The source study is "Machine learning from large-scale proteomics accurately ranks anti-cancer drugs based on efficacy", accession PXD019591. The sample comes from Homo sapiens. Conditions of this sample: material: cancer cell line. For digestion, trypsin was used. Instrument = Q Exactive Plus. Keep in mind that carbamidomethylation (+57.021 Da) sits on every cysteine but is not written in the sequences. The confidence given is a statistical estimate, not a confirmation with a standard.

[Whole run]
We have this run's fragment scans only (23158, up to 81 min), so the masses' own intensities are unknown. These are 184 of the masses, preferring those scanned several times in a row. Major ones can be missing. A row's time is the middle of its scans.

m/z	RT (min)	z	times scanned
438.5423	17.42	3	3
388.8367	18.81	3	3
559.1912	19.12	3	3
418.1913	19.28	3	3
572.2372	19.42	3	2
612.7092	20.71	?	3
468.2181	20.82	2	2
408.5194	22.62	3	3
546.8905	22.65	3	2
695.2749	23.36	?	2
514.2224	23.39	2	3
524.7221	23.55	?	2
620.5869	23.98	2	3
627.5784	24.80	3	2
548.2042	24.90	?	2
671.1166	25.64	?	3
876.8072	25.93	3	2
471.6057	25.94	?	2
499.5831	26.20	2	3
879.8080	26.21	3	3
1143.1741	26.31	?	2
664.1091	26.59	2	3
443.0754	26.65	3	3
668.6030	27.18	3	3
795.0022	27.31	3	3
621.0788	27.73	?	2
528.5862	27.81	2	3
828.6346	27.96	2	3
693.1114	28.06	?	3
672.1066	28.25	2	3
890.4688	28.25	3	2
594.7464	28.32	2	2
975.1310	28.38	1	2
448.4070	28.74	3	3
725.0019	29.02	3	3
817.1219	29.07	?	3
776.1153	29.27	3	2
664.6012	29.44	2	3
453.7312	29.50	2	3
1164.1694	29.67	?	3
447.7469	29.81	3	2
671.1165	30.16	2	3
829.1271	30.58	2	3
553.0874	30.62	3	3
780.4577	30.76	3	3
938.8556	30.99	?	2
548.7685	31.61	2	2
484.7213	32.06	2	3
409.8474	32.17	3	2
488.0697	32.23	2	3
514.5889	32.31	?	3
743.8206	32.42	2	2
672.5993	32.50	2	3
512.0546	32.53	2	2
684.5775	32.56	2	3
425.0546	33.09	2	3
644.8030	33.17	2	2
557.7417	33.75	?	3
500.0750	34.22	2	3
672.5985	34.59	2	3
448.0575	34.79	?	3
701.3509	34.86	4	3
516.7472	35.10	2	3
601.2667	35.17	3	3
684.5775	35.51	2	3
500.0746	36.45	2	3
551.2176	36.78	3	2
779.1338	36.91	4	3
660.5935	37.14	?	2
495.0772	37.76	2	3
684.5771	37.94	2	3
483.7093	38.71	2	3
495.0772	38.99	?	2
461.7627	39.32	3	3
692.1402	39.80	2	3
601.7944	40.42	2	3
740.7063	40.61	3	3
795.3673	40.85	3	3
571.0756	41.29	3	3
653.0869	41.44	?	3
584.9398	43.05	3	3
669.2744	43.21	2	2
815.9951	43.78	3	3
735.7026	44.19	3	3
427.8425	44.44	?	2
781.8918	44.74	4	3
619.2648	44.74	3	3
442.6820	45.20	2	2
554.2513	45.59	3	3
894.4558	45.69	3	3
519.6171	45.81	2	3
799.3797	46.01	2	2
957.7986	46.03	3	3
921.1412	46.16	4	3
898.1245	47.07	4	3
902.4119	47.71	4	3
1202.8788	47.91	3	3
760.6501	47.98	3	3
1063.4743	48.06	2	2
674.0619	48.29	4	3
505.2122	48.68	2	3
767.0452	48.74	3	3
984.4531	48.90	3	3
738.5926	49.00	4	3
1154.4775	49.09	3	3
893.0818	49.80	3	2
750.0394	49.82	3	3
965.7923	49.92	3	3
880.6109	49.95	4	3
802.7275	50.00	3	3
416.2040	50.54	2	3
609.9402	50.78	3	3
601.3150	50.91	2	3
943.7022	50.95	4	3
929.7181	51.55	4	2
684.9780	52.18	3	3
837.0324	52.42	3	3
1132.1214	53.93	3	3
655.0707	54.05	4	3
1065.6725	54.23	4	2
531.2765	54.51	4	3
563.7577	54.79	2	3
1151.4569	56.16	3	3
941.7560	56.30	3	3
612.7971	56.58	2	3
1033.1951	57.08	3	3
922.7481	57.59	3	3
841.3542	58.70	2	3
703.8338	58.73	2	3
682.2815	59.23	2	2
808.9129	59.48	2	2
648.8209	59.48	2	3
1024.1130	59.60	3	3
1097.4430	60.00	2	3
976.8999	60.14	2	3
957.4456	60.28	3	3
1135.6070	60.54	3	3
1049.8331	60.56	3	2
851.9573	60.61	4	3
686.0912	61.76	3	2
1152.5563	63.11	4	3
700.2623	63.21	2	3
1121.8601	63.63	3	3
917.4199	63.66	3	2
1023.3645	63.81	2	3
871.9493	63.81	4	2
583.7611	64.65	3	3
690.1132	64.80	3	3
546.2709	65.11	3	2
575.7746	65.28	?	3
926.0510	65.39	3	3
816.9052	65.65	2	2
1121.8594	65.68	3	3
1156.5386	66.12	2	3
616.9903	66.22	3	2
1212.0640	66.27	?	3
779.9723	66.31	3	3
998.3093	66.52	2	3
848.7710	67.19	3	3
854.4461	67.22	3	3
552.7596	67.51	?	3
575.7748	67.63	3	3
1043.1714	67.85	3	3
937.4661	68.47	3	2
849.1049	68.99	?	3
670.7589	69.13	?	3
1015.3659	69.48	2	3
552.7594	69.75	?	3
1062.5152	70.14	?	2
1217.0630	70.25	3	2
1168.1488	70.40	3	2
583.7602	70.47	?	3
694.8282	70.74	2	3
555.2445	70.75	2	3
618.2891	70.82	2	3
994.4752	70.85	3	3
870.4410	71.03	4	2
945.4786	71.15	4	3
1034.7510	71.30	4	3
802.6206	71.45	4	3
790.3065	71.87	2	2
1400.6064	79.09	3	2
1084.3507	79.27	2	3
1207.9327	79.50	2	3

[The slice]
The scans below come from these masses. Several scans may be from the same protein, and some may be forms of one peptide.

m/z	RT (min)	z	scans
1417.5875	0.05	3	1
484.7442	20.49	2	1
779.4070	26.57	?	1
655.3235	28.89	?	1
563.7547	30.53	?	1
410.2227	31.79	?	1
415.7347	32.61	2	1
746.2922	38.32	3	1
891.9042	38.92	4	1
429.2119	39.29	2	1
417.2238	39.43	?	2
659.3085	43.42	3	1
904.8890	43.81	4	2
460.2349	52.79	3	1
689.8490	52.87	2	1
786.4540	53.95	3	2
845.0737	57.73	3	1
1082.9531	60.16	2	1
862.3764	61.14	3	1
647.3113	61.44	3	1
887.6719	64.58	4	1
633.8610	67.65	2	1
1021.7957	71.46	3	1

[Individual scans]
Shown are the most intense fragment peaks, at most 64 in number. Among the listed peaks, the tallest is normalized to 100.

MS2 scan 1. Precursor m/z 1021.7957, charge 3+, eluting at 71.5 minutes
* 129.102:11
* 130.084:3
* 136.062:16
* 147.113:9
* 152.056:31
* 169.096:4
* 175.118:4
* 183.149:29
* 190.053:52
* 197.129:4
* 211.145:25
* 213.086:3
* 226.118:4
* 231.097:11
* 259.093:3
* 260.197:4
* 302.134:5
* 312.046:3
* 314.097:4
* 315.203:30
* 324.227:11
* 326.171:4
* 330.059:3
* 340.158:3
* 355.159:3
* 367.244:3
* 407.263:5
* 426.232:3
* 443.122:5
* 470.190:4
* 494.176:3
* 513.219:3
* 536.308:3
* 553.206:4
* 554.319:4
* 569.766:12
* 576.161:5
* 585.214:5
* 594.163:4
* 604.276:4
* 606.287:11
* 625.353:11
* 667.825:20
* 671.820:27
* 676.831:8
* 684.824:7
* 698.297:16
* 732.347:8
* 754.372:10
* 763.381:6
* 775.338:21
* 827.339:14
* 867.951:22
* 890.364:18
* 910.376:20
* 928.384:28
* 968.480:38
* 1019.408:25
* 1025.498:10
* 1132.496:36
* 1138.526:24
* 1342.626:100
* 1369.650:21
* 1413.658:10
Matched peaks: y1-H2O at 129.10; y1-NH3 at 130.08; y1 at 147.11; internal AP at 169.10; internal PL-CO at 183.15; internal PL at 211.15; internal ET-H2O at 213.09; internal ET at 231.10; internal TEA at 302.13; y3 at 315.20; internal PLL at 324.23; b3-H3PO4 at 355.16; y4-H2O at 426.23; b4-H3PO4 at 470.19; b9-H3PO4++ at 513.22; b9-H2O++ at 553.21; internal PLLTE at 554.32; b10-H3PO4++ at 569.77; b5-H3PO4 at 585.21; y5 at 604.28; internal PLLTEA at 625.35; y12++ at 671.82; b12-H3PO4++ at 676.83; b6-H3PO4 at 698.30; y7 at 775.34; b7-H3PO4 at 827.34; y8 at 890.36; b8-H3PO4 at 928.38; y9 at 1019.41; y10 at 1132.50; b10-H3PO4 at 1138.53; y12 at 1342.63; y13 at 1413.66
Best hit: (+42.01)-S(+79.97)DKDDIETPLLTEAAPILEDGNCEPAK
Posterior probability: 95%

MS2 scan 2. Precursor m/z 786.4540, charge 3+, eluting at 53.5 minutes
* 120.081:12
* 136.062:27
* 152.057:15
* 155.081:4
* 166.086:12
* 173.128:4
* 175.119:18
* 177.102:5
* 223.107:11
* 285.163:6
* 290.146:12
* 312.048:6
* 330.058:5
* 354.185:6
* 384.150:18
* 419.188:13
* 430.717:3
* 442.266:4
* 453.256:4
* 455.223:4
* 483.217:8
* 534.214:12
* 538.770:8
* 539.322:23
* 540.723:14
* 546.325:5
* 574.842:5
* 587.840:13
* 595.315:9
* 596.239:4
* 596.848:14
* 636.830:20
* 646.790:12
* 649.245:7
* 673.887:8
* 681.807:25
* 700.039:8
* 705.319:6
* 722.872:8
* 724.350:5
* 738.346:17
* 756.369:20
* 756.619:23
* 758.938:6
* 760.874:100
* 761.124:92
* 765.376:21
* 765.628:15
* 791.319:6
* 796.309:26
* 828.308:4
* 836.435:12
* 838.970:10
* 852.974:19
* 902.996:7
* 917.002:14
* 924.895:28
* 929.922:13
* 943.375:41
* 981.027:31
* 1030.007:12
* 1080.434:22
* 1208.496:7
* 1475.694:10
Matched peaks: none made
Best hit: no reliable match

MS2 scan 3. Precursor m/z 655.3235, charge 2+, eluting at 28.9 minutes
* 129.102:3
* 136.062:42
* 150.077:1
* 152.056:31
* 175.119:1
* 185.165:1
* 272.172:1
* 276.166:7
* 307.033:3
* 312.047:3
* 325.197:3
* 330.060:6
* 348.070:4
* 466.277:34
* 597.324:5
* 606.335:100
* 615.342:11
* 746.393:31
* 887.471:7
Matched peaks: y1 at 175.12; y2 at 272.17; b3 at 325.20; y4 at 466.28; precursor-H3PO4++ at 606.34; b8-H3PO4 at 746.39; y9-H3PO4 at 887.47
Best hit: APRPSAPS(+79.97)PPPR
Posterior probability: 75%
Other contenders: APRPS(+79.97)APSPPPR, probability 10%
Positional isomers that this scan does not fully resolve.

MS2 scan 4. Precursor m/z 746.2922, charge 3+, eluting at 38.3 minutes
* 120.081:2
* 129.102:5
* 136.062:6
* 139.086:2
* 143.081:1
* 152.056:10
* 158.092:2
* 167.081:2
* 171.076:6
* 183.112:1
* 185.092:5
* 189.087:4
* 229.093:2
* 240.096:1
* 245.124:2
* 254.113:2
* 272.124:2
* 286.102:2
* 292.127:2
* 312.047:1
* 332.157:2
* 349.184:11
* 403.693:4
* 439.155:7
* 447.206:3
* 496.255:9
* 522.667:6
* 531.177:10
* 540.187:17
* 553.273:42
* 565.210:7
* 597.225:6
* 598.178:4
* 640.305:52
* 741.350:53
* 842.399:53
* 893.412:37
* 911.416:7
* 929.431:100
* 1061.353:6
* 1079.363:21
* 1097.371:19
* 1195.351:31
Matched peaks: imm. F at 120.08; y1-NH3 at 158.09; internal TS-H2O at 171.08; internal TS at 189.09; y2-NH3 at 245.12; b3-H3PO4 at 286.10; internal SGF at 292.13; y3-NH3 at 332.16; y3 at 349.18; y4 at 496.26; y5 at 553.27; b10++ at 598.18; y6 at 640.31; y7 at 741.35; y8 at 842.40; y9-H2O at 911.42; y9 at 929.43; b10-H3PO4 at 1097.37; b10 at 1195.35
Best hit: DS(+79.97)TSQHDDDNISTTSGFSSR
Posterior probability: 35%
Other contenders: DSTS(+79.97)QHDDDNISTTSGFSSR, probability 35%; DST(+79.97)SQHDDDNISTTSGFSSR, probability 20%
Positional isomers that this scan does not fully resolve.

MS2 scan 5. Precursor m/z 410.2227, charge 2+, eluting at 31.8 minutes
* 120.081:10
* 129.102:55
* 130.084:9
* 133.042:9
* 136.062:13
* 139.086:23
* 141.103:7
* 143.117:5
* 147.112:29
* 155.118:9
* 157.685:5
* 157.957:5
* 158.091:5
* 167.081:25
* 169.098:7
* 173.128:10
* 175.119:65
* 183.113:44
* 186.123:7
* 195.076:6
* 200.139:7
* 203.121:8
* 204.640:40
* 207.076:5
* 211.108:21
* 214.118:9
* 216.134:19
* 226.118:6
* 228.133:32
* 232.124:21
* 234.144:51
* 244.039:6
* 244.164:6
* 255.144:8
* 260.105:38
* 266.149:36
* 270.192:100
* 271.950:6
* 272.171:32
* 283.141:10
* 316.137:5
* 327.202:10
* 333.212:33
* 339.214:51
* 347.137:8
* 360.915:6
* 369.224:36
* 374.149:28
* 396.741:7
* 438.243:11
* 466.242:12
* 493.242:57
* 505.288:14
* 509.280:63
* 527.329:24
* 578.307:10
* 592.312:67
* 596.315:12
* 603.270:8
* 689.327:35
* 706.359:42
Matched peaks: y1-H2O at 129.10; y1-NH3 at 130.08; imm. C(cam) at 133.04; y1 at 147.11; a2 at 200.14; b2-NH3 at 211.11; y2-H2O at 216.13; b2 at 228.13; y2 at 234.14; b3 at 327.20; y3 at 333.21; internal CVS at 347.14; internal NVC at 374.15; y4 at 493.24; y5 at 592.31; y6-NH3 at 689.33; y6 at 706.36
Best hit: LNVCVSK
Posterior probability: 99%

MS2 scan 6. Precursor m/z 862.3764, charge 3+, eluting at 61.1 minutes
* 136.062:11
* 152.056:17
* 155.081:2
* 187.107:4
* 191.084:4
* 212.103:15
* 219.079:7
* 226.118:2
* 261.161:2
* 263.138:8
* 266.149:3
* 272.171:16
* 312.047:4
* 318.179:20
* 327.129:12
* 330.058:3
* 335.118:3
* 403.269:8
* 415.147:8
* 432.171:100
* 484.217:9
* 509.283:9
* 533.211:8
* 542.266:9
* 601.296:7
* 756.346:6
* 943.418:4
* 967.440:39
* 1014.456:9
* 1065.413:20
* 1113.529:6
Matched peaks: a2 at 191.08; b2 at 219.08; y2 at 272.17; b5-H2O at 484.22; y5-H3PO4 at 509.28; y9++ at 533.21; b6 at 601.30; y7-H3PO4 at 756.35; y9-H3PO4 at 967.44; y9 at 1065.41
Best hit: SMVSPVPS(+79.97)PTGTISVPNSCPAS(+79.97)PR
Posterior probability: 45%
Other contenders: SMVS(+79.97)PVPSPTGTISVPNSCPAS(+79.97)PR, probability 25%; SMVSPVPSPTGTIS(+79.97)VPNSCPAS(+79.97)PR, probability 10%; SMVSPVPSPTGT(+79.97)ISVPNSCPAS(+79.97)PR, probability 5%
Positional isomers that this scan does not fully resolve.

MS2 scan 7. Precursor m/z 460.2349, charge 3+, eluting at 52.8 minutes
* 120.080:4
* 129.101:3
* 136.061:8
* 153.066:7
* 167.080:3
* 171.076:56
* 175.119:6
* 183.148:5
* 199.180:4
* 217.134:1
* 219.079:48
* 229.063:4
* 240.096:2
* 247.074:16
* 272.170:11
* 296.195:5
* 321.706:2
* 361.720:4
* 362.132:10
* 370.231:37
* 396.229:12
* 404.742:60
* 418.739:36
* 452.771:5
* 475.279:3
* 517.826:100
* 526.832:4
Matched peaks: y1 at 175.12; a2 at 219.08; b2-H2O at 229.06; b2 at 247.07; y2 at 272.17; y5++ at 321.71; y6-NH3++ at 361.72; y6++ at 370.23; y7-H3PO4++ at 404.74; y9-H3PO4++ at 517.83
Best hit: DMLLS(+79.97)PTLRPR
Posterior probability: 99%

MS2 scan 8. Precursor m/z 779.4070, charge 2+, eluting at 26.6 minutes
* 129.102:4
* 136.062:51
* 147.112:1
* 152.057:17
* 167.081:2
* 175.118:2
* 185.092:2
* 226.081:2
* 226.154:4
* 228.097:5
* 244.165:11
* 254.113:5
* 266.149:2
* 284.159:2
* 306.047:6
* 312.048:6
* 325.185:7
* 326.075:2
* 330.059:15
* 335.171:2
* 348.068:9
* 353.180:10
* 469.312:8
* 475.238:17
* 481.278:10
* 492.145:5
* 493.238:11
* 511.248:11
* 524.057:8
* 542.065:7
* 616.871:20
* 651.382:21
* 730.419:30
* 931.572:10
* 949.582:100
Matched peaks: y1-H2O at 129.10; y1 at 147.11; internal PS-H2O at 167.08; internal PS at 185.09; y2-H2O at 226.15; b3-H3PO4 at 228.10; y2 at 244.17; internal PSV-H2O at 266.15; internal PSV at 284.16; b3 at 326.08; internal PGPT at 353.18; y4 at 469.31; internal PGPTK at 481.28; b5-H2O at 492.15; b6-H3PO4 at 511.25; y12++ at 616.87; y13-H3PO4++ at 651.38; precursor-H3PO4++ at 730.42; y9-H2O at 931.57; y9 at 949.58
Best hit: SAS(+79.97)PSVPGPTKPKPK
Posterior probability: 90%

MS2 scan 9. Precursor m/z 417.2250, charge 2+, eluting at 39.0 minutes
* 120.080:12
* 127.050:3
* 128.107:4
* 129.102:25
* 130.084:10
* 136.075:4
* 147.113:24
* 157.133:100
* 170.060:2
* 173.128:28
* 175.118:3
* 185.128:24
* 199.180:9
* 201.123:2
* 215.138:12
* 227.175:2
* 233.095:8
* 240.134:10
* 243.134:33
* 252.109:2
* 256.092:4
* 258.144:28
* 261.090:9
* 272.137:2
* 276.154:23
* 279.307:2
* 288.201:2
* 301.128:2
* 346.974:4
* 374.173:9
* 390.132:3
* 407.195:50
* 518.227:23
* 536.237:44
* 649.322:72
Matched peaks: y1-H2O at 129.10; y1-NH3 at 130.08; y1 at 147.11; a2 at 157.13; b2 at 185.13; internal LI-CO at 199.18; internal IE-CO at 215.14; internal LI at 227.18; internal EM-CO at 233.10; internal IE at 243.13; y2-H2O at 258.14; internal EM at 261.09; y2 at 276.15; internal IEM at 374.17; internal EME at 390.13; y3 at 407.20; y4-H2O at 518.23; y4 at 536.24; y5 at 649.32
Best hit: ALIEMEK
Posterior probability: 90%

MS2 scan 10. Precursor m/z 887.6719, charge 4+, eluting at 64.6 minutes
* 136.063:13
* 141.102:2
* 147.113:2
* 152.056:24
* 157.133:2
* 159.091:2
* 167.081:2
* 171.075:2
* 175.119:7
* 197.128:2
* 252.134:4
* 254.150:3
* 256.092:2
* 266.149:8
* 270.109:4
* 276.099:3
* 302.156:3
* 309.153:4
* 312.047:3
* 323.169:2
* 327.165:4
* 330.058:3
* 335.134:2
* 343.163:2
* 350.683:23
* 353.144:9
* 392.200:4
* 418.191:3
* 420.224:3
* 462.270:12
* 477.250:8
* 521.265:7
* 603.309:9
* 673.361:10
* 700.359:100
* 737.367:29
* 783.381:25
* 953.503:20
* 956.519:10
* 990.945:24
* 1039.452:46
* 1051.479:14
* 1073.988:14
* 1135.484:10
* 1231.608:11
Matched peaks: y1 at 175.12; internal PV at 197.13; internal PPG at 252.13; internal PPA at 266.15; internal PDG at 270.11; b3 at 276.10; y5++ at 302.16; b4-CH4SO at 309.15; internal APPG at 323.17; internal PAGT at 327.17; y6++ at 350.68; y7-H3PO4++ at 392.20; internal PAPPG at 420.22; internal PPAPV at 462.27; y9-H3PO4++ at 477.25; y5 at 603.31; b8-CH4SO at 673.36; y6 at 700.36; b8 at 737.37; y9-H3PO4 at 953.50; y9 at 1051.48; b14 at 1231.61
Best hit: GAM(+15.99)PPAPVPAGTPAPPGPATMMPDGTLGLT(+79.97)PPTTER
Posterior probability: 60%

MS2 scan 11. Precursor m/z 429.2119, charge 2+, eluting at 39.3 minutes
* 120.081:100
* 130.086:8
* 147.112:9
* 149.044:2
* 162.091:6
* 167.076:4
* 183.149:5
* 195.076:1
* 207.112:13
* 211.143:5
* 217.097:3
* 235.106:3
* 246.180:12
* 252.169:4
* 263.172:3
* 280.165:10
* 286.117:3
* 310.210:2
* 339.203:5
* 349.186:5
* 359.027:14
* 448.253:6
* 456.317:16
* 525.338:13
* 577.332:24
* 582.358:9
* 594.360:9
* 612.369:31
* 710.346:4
Matched peaks: imm. F at 120.08; y1-NH3 at 130.09; y1 at 147.11; internal PI-CO at 183.15; a2 at 207.11; internal PI at 211.14; b2-H2O at 217.10; b2 at 235.11; y2 at 246.18; y5-H3PO4++ at 263.17; internal PIV at 310.21; y4 at 456.32; y5-H3PO4 at 525.34; y6-H3PO4 at 612.37; y6 at 710.35
Best hit: FSS(+79.97)PIVK
Posterior probability: 99%

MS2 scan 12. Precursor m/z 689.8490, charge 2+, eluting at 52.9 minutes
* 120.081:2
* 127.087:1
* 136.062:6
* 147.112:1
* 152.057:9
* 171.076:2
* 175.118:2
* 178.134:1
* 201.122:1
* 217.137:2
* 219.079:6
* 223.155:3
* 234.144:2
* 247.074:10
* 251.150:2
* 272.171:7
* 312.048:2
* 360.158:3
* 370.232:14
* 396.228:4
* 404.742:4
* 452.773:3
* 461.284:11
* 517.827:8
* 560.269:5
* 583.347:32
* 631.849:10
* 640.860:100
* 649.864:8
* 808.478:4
Same neutral mass as scan 7, in a different charge state and at about the same time. The peaks in common include scan 7's b2, y1, y2 and y6++.
Matched peaks: y1 at 175.12; a2 at 219.08; b2 at 247.07; y2 at 272.17; b3 at 360.16; y6++ at 370.23; y7-H3PO4++ at 404.74; y8-H3PO4++ at 461.28; y9-H3PO4++ at 517.83; y10-H3PO4++ at 583.35; precursor-H3PO4++ at 640.86; y7-H3PO4 at 808.48
Best hit: DMLLS(+79.97)PTLRPR
Posterior probability: 98%

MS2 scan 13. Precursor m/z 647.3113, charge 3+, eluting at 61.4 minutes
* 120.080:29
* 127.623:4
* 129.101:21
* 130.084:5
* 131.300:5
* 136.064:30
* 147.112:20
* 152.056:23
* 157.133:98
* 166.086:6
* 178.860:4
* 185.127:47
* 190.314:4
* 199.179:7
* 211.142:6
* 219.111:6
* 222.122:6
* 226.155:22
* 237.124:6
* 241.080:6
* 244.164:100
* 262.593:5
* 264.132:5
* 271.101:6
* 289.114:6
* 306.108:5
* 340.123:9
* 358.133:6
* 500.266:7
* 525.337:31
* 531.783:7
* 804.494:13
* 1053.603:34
Matched peaks: y1-H2O at 129.10; y1-NH3 at 130.08; y1 at 147.11; a2 at 157.13; b2 at 185.13; internal PL at 211.14; y2-H2O at 226.16; y2 at 244.16; internal SSGG at 289.11; y9++ at 500.27; y5 at 525.34; y8-H3PO4 at 804.49
Best hit: ALSSGGSITS(+79.97)PPLS(+79.97)PALPK
Posterior probability: 40%
Other contenders: ALSSGGS(+79.97)ITSPPLS(+79.97)PALPK, probability 15%; ALSSGGSIT(+79.97)SPPLS(+79.97)PALPK, probability 10%; ALSS(+79.97)GGSITSPPLS(+79.97)PALPK, probability 10%
Positional isomers that this scan does not fully resolve.

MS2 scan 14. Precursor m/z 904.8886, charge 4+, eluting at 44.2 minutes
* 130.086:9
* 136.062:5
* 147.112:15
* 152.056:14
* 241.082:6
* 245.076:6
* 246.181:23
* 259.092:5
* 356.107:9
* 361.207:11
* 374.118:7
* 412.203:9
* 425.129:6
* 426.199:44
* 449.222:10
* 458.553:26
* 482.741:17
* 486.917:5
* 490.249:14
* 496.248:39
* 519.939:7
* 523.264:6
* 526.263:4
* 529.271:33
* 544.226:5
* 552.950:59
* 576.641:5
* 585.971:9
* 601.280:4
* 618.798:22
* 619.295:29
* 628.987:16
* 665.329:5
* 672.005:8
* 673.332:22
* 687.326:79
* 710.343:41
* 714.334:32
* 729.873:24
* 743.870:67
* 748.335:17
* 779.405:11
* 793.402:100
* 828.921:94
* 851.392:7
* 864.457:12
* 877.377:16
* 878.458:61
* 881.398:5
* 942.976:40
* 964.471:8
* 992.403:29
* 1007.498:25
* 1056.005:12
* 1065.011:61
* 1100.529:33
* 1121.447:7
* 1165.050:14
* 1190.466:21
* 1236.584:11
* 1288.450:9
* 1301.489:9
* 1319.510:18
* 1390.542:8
Matched peaks: none made
Best hit: unassigned

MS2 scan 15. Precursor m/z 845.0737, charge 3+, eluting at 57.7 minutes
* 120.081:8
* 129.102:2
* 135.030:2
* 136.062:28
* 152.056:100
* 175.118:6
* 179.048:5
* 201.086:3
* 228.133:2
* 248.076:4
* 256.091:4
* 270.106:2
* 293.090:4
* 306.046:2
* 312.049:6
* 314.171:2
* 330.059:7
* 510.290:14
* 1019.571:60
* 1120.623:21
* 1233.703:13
Matched peaks: imm. F at 120.08; y1 at 175.12; internal AE at 201.09; b3-H3PO4 at 256.09; internal EAI at 314.17; y8++ at 510.29; y8 at 1019.57; y9 at 1120.62; y10 at 1233.70
Best hit: AS(+79.97)DSAEAIEAFQLTPQQQHLIR
Posterior probability: 40%
Other contenders: ASDS(+79.97)AEAIEAFQLTPQQQHLIR, probability 20%
Positional isomers that this scan does not fully resolve.

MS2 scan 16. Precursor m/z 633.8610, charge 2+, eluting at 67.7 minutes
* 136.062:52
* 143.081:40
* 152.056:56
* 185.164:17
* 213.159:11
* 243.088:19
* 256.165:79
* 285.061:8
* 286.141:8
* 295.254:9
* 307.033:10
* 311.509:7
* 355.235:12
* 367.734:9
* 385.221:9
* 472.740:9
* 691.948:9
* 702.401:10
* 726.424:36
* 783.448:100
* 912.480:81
Matched peaks: b1 at 143.08; internal LV-CO at 185.16; internal LV at 213.16; b2 at 256.17; internal VEG at 286.14; b3 at 355.24; y3-NH3 at 385.22; y6 at 726.42; y7 at 783.45; y8 at 912.48
Best hit: (+43.01)-VLVEGPLNNLR
Posterior probability: 85%

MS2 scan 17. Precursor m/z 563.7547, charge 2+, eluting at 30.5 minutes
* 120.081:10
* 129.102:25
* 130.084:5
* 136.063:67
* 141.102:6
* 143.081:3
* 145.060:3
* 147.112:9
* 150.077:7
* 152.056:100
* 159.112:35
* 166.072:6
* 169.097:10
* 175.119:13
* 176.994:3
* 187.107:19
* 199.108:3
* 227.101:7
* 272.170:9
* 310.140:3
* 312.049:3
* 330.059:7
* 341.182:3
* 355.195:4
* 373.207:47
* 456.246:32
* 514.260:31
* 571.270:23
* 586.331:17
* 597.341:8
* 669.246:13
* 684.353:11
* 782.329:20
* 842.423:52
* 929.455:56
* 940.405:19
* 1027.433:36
Matched peaks: y1-H2O at 129.10; internal SG at 145.06; y1 at 147.11; a2 at 159.11; b2-H2O at 169.10; b2 at 187.11; internal PE-CO at 199.11; internal PE at 227.10; y3-H2O at 355.20; y3 at 373.21; y4-H3PO4 at 456.25; y5-H3PO4 at 571.27; y5 at 669.25; y6-H3PO4 at 684.35; y6 at 782.33; y8-H3PO4 at 842.42; y9-H3PO4 at 929.46; y8 at 940.41; y9 at 1027.43
Best hit: VSGTLDT(+79.97)PEK
Posterior probability: 99%

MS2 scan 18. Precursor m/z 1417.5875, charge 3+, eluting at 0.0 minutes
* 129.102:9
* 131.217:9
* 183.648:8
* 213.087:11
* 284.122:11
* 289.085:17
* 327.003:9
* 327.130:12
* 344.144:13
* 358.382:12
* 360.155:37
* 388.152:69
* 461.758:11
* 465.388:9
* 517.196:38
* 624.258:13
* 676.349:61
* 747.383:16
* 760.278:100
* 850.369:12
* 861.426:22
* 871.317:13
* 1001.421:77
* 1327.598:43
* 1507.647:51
Matched peaks: y1-H2O at 129.10; internal DP at 213.09; internal PAD at 284.12; b2 at 289.09; internal PDN at 327.13; internal DVE at 344.14; a3 at 360.16; b3 at 388.15; b4 at 517.20; y6 at 676.35; y7 at 747.38; b6 at 760.28; y8 at 861.43; b7-NH3 at 871.32; b8 at 1001.42; b11 at 1327.60; y14-H3PO4 at 1507.65
Best hit: (+42.01)-MDVENEQILNVNPADPDNLS(+79.97)DSLFS(+79.97)GDEENAGTEEIK
Posterior probability: 60%
Other contenders: (+42.01)-MDVENEQILNVNPADPDNLSDS(+79.97)LFS(+79.97)GDEENAGTEEIK, probability 30%
Positional isomers that this scan does not fully resolve.

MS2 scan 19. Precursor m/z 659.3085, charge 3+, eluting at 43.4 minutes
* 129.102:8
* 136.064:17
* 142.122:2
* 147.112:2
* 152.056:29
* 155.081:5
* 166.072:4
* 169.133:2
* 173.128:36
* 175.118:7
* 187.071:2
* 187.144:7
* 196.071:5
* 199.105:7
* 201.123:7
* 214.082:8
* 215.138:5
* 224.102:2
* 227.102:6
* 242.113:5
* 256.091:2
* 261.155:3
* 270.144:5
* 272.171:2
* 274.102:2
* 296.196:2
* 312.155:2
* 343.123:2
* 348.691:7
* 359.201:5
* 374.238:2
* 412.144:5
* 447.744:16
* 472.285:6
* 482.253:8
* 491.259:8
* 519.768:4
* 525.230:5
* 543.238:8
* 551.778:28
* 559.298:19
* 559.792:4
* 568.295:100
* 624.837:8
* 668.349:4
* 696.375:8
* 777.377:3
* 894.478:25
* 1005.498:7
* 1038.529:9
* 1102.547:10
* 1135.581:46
Matched peaks: internal PG at 155.08; a2 at 173.13; y1 at 175.12; internal GE at 187.07; internal PT at 199.11; b2 at 201.12; internal PGS-H2O at 224.10; internal PGS at 242.11; internal SGE-H2O at 256.09; b3-H3PO4 at 270.14; y2 at 272.17; internal SGE at 274.10; y6++ at 348.69; y3 at 359.20; y8++ at 447.74; y4 at 472.29; y9-H2O++ at 482.25; y9++ at 491.26; y10++ at 519.77; b6-H3PO4 at 543.24; y11++ at 568.30; y12++ at 624.84; y13++ at 668.35; y6 at 696.38; y8 at 894.48; y10 at 1038.53; y11 at 1135.58
Best hit: SLS(+79.97)SGESLPGSPTHSLSPR
Posterior probability: 65%
Other contenders: SLSS(+79.97)GESLPGSPTHSLSPR, probability 25%; S(+79.97)LSSGESLPGSPTHSLSPR, probability 5%
Positional isomers that this scan does not fully resolve.

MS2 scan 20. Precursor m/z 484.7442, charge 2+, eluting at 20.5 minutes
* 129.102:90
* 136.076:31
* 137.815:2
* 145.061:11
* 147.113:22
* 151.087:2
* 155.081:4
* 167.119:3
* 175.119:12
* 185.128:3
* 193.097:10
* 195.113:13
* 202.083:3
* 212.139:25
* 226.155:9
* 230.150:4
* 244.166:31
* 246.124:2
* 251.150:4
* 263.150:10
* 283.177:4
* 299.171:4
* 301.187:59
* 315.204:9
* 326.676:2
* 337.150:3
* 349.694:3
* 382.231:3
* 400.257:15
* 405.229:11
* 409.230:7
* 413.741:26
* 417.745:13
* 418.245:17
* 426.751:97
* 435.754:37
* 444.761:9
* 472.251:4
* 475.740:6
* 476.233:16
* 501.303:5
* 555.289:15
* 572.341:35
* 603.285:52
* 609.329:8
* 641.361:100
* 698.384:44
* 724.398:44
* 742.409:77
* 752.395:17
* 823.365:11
Matched peaks: y1-H2O at 129.10; y1 at 147.11; internal GP at 155.08; b2-H2O at 212.14; y2-H2O at 226.16; b2 at 230.15; y2 at 244.17; y3-H2O at 283.18; b3-H3PO4 at 299.17; y3 at 301.19; y4 at 400.26; precursor-H3PO4++ at 435.75; precursor-H2O++ at 475.74; precursor-NH3++ at 476.23; y5 at 501.30; y6 at 572.34; y7-H3PO4 at 641.36; b8-H3PO4 at 724.40; y8-H3PO4 at 742.41; y8-NH3 at 823.37
Best hit: KTS(+79.97)ATVGPK
Posterior probability: 98%

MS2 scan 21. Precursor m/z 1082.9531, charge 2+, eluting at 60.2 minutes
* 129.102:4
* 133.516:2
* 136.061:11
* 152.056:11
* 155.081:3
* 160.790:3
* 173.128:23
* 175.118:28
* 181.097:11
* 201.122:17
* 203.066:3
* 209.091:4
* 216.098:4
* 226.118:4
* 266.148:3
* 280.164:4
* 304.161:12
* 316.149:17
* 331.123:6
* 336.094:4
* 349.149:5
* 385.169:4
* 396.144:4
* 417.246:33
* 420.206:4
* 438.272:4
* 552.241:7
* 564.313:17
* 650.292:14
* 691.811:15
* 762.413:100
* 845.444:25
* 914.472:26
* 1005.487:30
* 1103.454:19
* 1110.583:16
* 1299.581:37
Matched peaks: internal GP at 155.08; a2 at 173.13; y1 at 175.12; b2 at 201.12; y2 at 304.16; b3 at 316.15; b4-H3PO4 at 385.17; y3 at 417.25; y4 at 564.31; y10++ at 650.29; y11-H2O++ at 691.81; y6 at 762.41; y7-H3PO4 at 845.44; y8-H3PO4 at 1005.49; y8 at 1103.45; y10 at 1299.58
Best hit: TVDS(+79.97)QGPTPVCT(+79.97)PTFLER
Posterior probability: 70%
Other contenders: TVDSQGPT(+79.97)PVCT(+79.97)PTFLER, probability 25%
Positional isomers that this scan does not fully resolve.

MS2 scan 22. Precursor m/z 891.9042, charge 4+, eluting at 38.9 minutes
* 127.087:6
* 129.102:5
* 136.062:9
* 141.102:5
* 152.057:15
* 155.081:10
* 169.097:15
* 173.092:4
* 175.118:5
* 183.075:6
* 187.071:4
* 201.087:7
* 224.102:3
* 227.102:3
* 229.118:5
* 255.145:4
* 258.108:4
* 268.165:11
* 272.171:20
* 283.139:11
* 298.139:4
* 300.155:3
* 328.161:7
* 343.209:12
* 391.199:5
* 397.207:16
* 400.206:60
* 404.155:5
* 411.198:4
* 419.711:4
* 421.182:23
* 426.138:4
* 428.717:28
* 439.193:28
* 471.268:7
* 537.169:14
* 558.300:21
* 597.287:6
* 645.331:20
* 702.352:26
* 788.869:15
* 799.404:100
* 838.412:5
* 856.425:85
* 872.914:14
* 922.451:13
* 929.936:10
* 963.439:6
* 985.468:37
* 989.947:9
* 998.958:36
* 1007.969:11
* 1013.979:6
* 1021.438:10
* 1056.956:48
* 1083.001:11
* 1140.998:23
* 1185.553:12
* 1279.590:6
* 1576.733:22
Matched peaks: internal PG-CO at 127.09; internal AP-CO at 141.10; internal PG at 155.08; internal AP at 169.10; internal EA-CO at 173.09; y1 at 175.12; internal EA-H2O at 183.08; internal EG at 187.07; internal EA at 201.09; internal PE at 227.10; internal VE at 229.12; y2-NH3 at 255.15; internal QE at 258.11; internal PAV at 268.17; y2 at 272.17; internal PGQ at 283.14; internal PEA at 298.14; internal AVE at 300.16; y3 at 343.21; y8-H2O++ at 391.20; internal PAVE at 397.21; y8++ at 400.21; y9-H2O++ at 419.71; y9++ at 428.72; b5-H3PO4 at 439.19; y4 at 471.27; b5 at 537.17; y5 at 558.30; internal PAVEAE at 597.29; y6 at 645.33; y7 at 702.35; y8 at 799.40; y9-H2O at 838.41; y9 at 856.43; y10 at 985.47; b21-H3PO4++ at 1007.97; b20++ at 1021.44; b21++ at 1056.96; b23++ at 1141.00; y12 at 1185.55
Best hit: SS(+79.97)PGQPEAGPEGAQERPSQAAPAVEAEGPGSSQAPR
Posterior probability: 80%
Other contenders: S(+79.97)SPGQPEAGPEGAQERPSQAAPAVEAEGPGSSQAPR, probability 10%
Positional isomers that this scan does not fully resolve.

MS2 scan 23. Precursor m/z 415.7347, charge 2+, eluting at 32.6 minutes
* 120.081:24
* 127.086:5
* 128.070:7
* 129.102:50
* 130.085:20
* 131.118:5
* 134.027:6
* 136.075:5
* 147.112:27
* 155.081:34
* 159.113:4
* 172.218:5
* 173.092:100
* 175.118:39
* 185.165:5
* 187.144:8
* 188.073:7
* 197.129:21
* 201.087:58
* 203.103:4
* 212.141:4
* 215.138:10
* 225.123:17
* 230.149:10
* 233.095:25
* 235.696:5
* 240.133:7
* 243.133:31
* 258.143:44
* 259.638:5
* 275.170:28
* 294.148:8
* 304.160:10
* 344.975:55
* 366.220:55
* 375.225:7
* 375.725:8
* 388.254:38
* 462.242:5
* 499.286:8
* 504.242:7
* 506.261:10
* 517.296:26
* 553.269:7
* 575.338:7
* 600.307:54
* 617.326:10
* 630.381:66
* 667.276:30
Matched peaks: y1-H2O at 129.10; y1-NH3 at 130.09; y1 at 147.11; a2 at 173.09; b2 at 201.09; internal EL-CO at 215.14; internal EL-H2O at 225.12; internal EL at 243.13; y2-NH3 at 258.14; y2 at 275.17; y3 at 388.25; y4-H2O at 499.29; y4 at 517.30; y5 at 630.38
Best hit: AELELQK
Posterior probability: 60%
Other contenders: AELEIQK, probability 30%
The sequence fits with Ile and with Leu.

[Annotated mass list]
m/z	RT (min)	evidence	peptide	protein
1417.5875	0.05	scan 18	(+42.01)-MDVENEQILNVNPADPDNLS(+79.97)DSLFS(+79.97)GDEENAGTEEIK (site uncertain)	PDCD4
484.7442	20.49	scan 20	KTS(+79.97)ATVGPK	H2AX
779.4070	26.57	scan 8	SAS(+79.97)PSVPGPTKPKPK	KMT2A
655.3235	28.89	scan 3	APRPSAPS(+79.97)PPPR (site uncertain)	LYSMD2
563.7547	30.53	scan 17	VSGTLDT(+79.97)PEK	NIFK
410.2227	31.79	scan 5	LNVCVSK	HNRNPL (or a close relative)
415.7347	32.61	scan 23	AELELQK (I or L uncertain)	APRT (or a close relative)
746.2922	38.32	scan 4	DS(+79.97)TSQHDDDNISTTSGFSSR (site uncertain)	NUP153
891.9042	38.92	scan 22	SS(+79.97)PGQPEAGPEGAQERPSQAAPAVEAEGPGSSQAPR (site uncertain)	TXLNA
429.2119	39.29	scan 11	FSS(+79.97)PIVK	NUP153
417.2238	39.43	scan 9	ALIEMEK	NONO
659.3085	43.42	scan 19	SLS(+79.97)SGESLPGSPTHSLSPR (site uncertain)	MAST4
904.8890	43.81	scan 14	unlabelled	-
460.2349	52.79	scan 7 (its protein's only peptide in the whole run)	DMLLS(+79.97)PTLRPR	MYO18B (rests on one peptide)
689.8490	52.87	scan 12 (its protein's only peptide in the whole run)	DMLLS(+79.97)PTLRPR	MYO18B (rests on one peptide)
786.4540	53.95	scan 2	unlabelled	-
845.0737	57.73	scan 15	AS(+79.97)DSAEAIEAFQLTPQQQHLIR (only a guess)	UHRF2, if the peptide is right
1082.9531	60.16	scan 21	TVDS(+79.97)QGPTPVCT(+79.97)PTFLER (site uncertain)	NIFK
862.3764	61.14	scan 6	SMVSPVPS(+79.97)PTGTISVPNSCPAS(+79.97)PR (site uncertain)	FOXK1
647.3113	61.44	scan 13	ALSSGGSITS(+79.97)PPLS(+79.97)PALPK (only a guess)	GIGYF2, if the peptide is right
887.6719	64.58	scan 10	GAM(+15.99)PPAPVPAGTPAPPGPATMMPDGTLGLT(+79.97)PPTTER (uncertain)	NONO, if the peptide is right
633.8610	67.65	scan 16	(+43.01)-VLVEGPLNNLR	UPF1
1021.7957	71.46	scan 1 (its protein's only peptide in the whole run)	(+42.01)-S(+79.97)DKDDIETPLLTEAAPILEDGNCEPAK	FAM114A2 (rests on one peptide)

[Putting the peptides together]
- Scans 4 and 11: 2 peptides of Nuclear pore complex protein Nup153 (NUP153, P49790). These scans cover residues 171-190 and 527-533 of its 1475 residues.
- Scans 17 and 21: 2 peptides of MKI67 FHA domain-interacting nucleolar phosphoprotein (NIFK, Q9BYG3). These scans cover residues 217-244 of its 293 residues.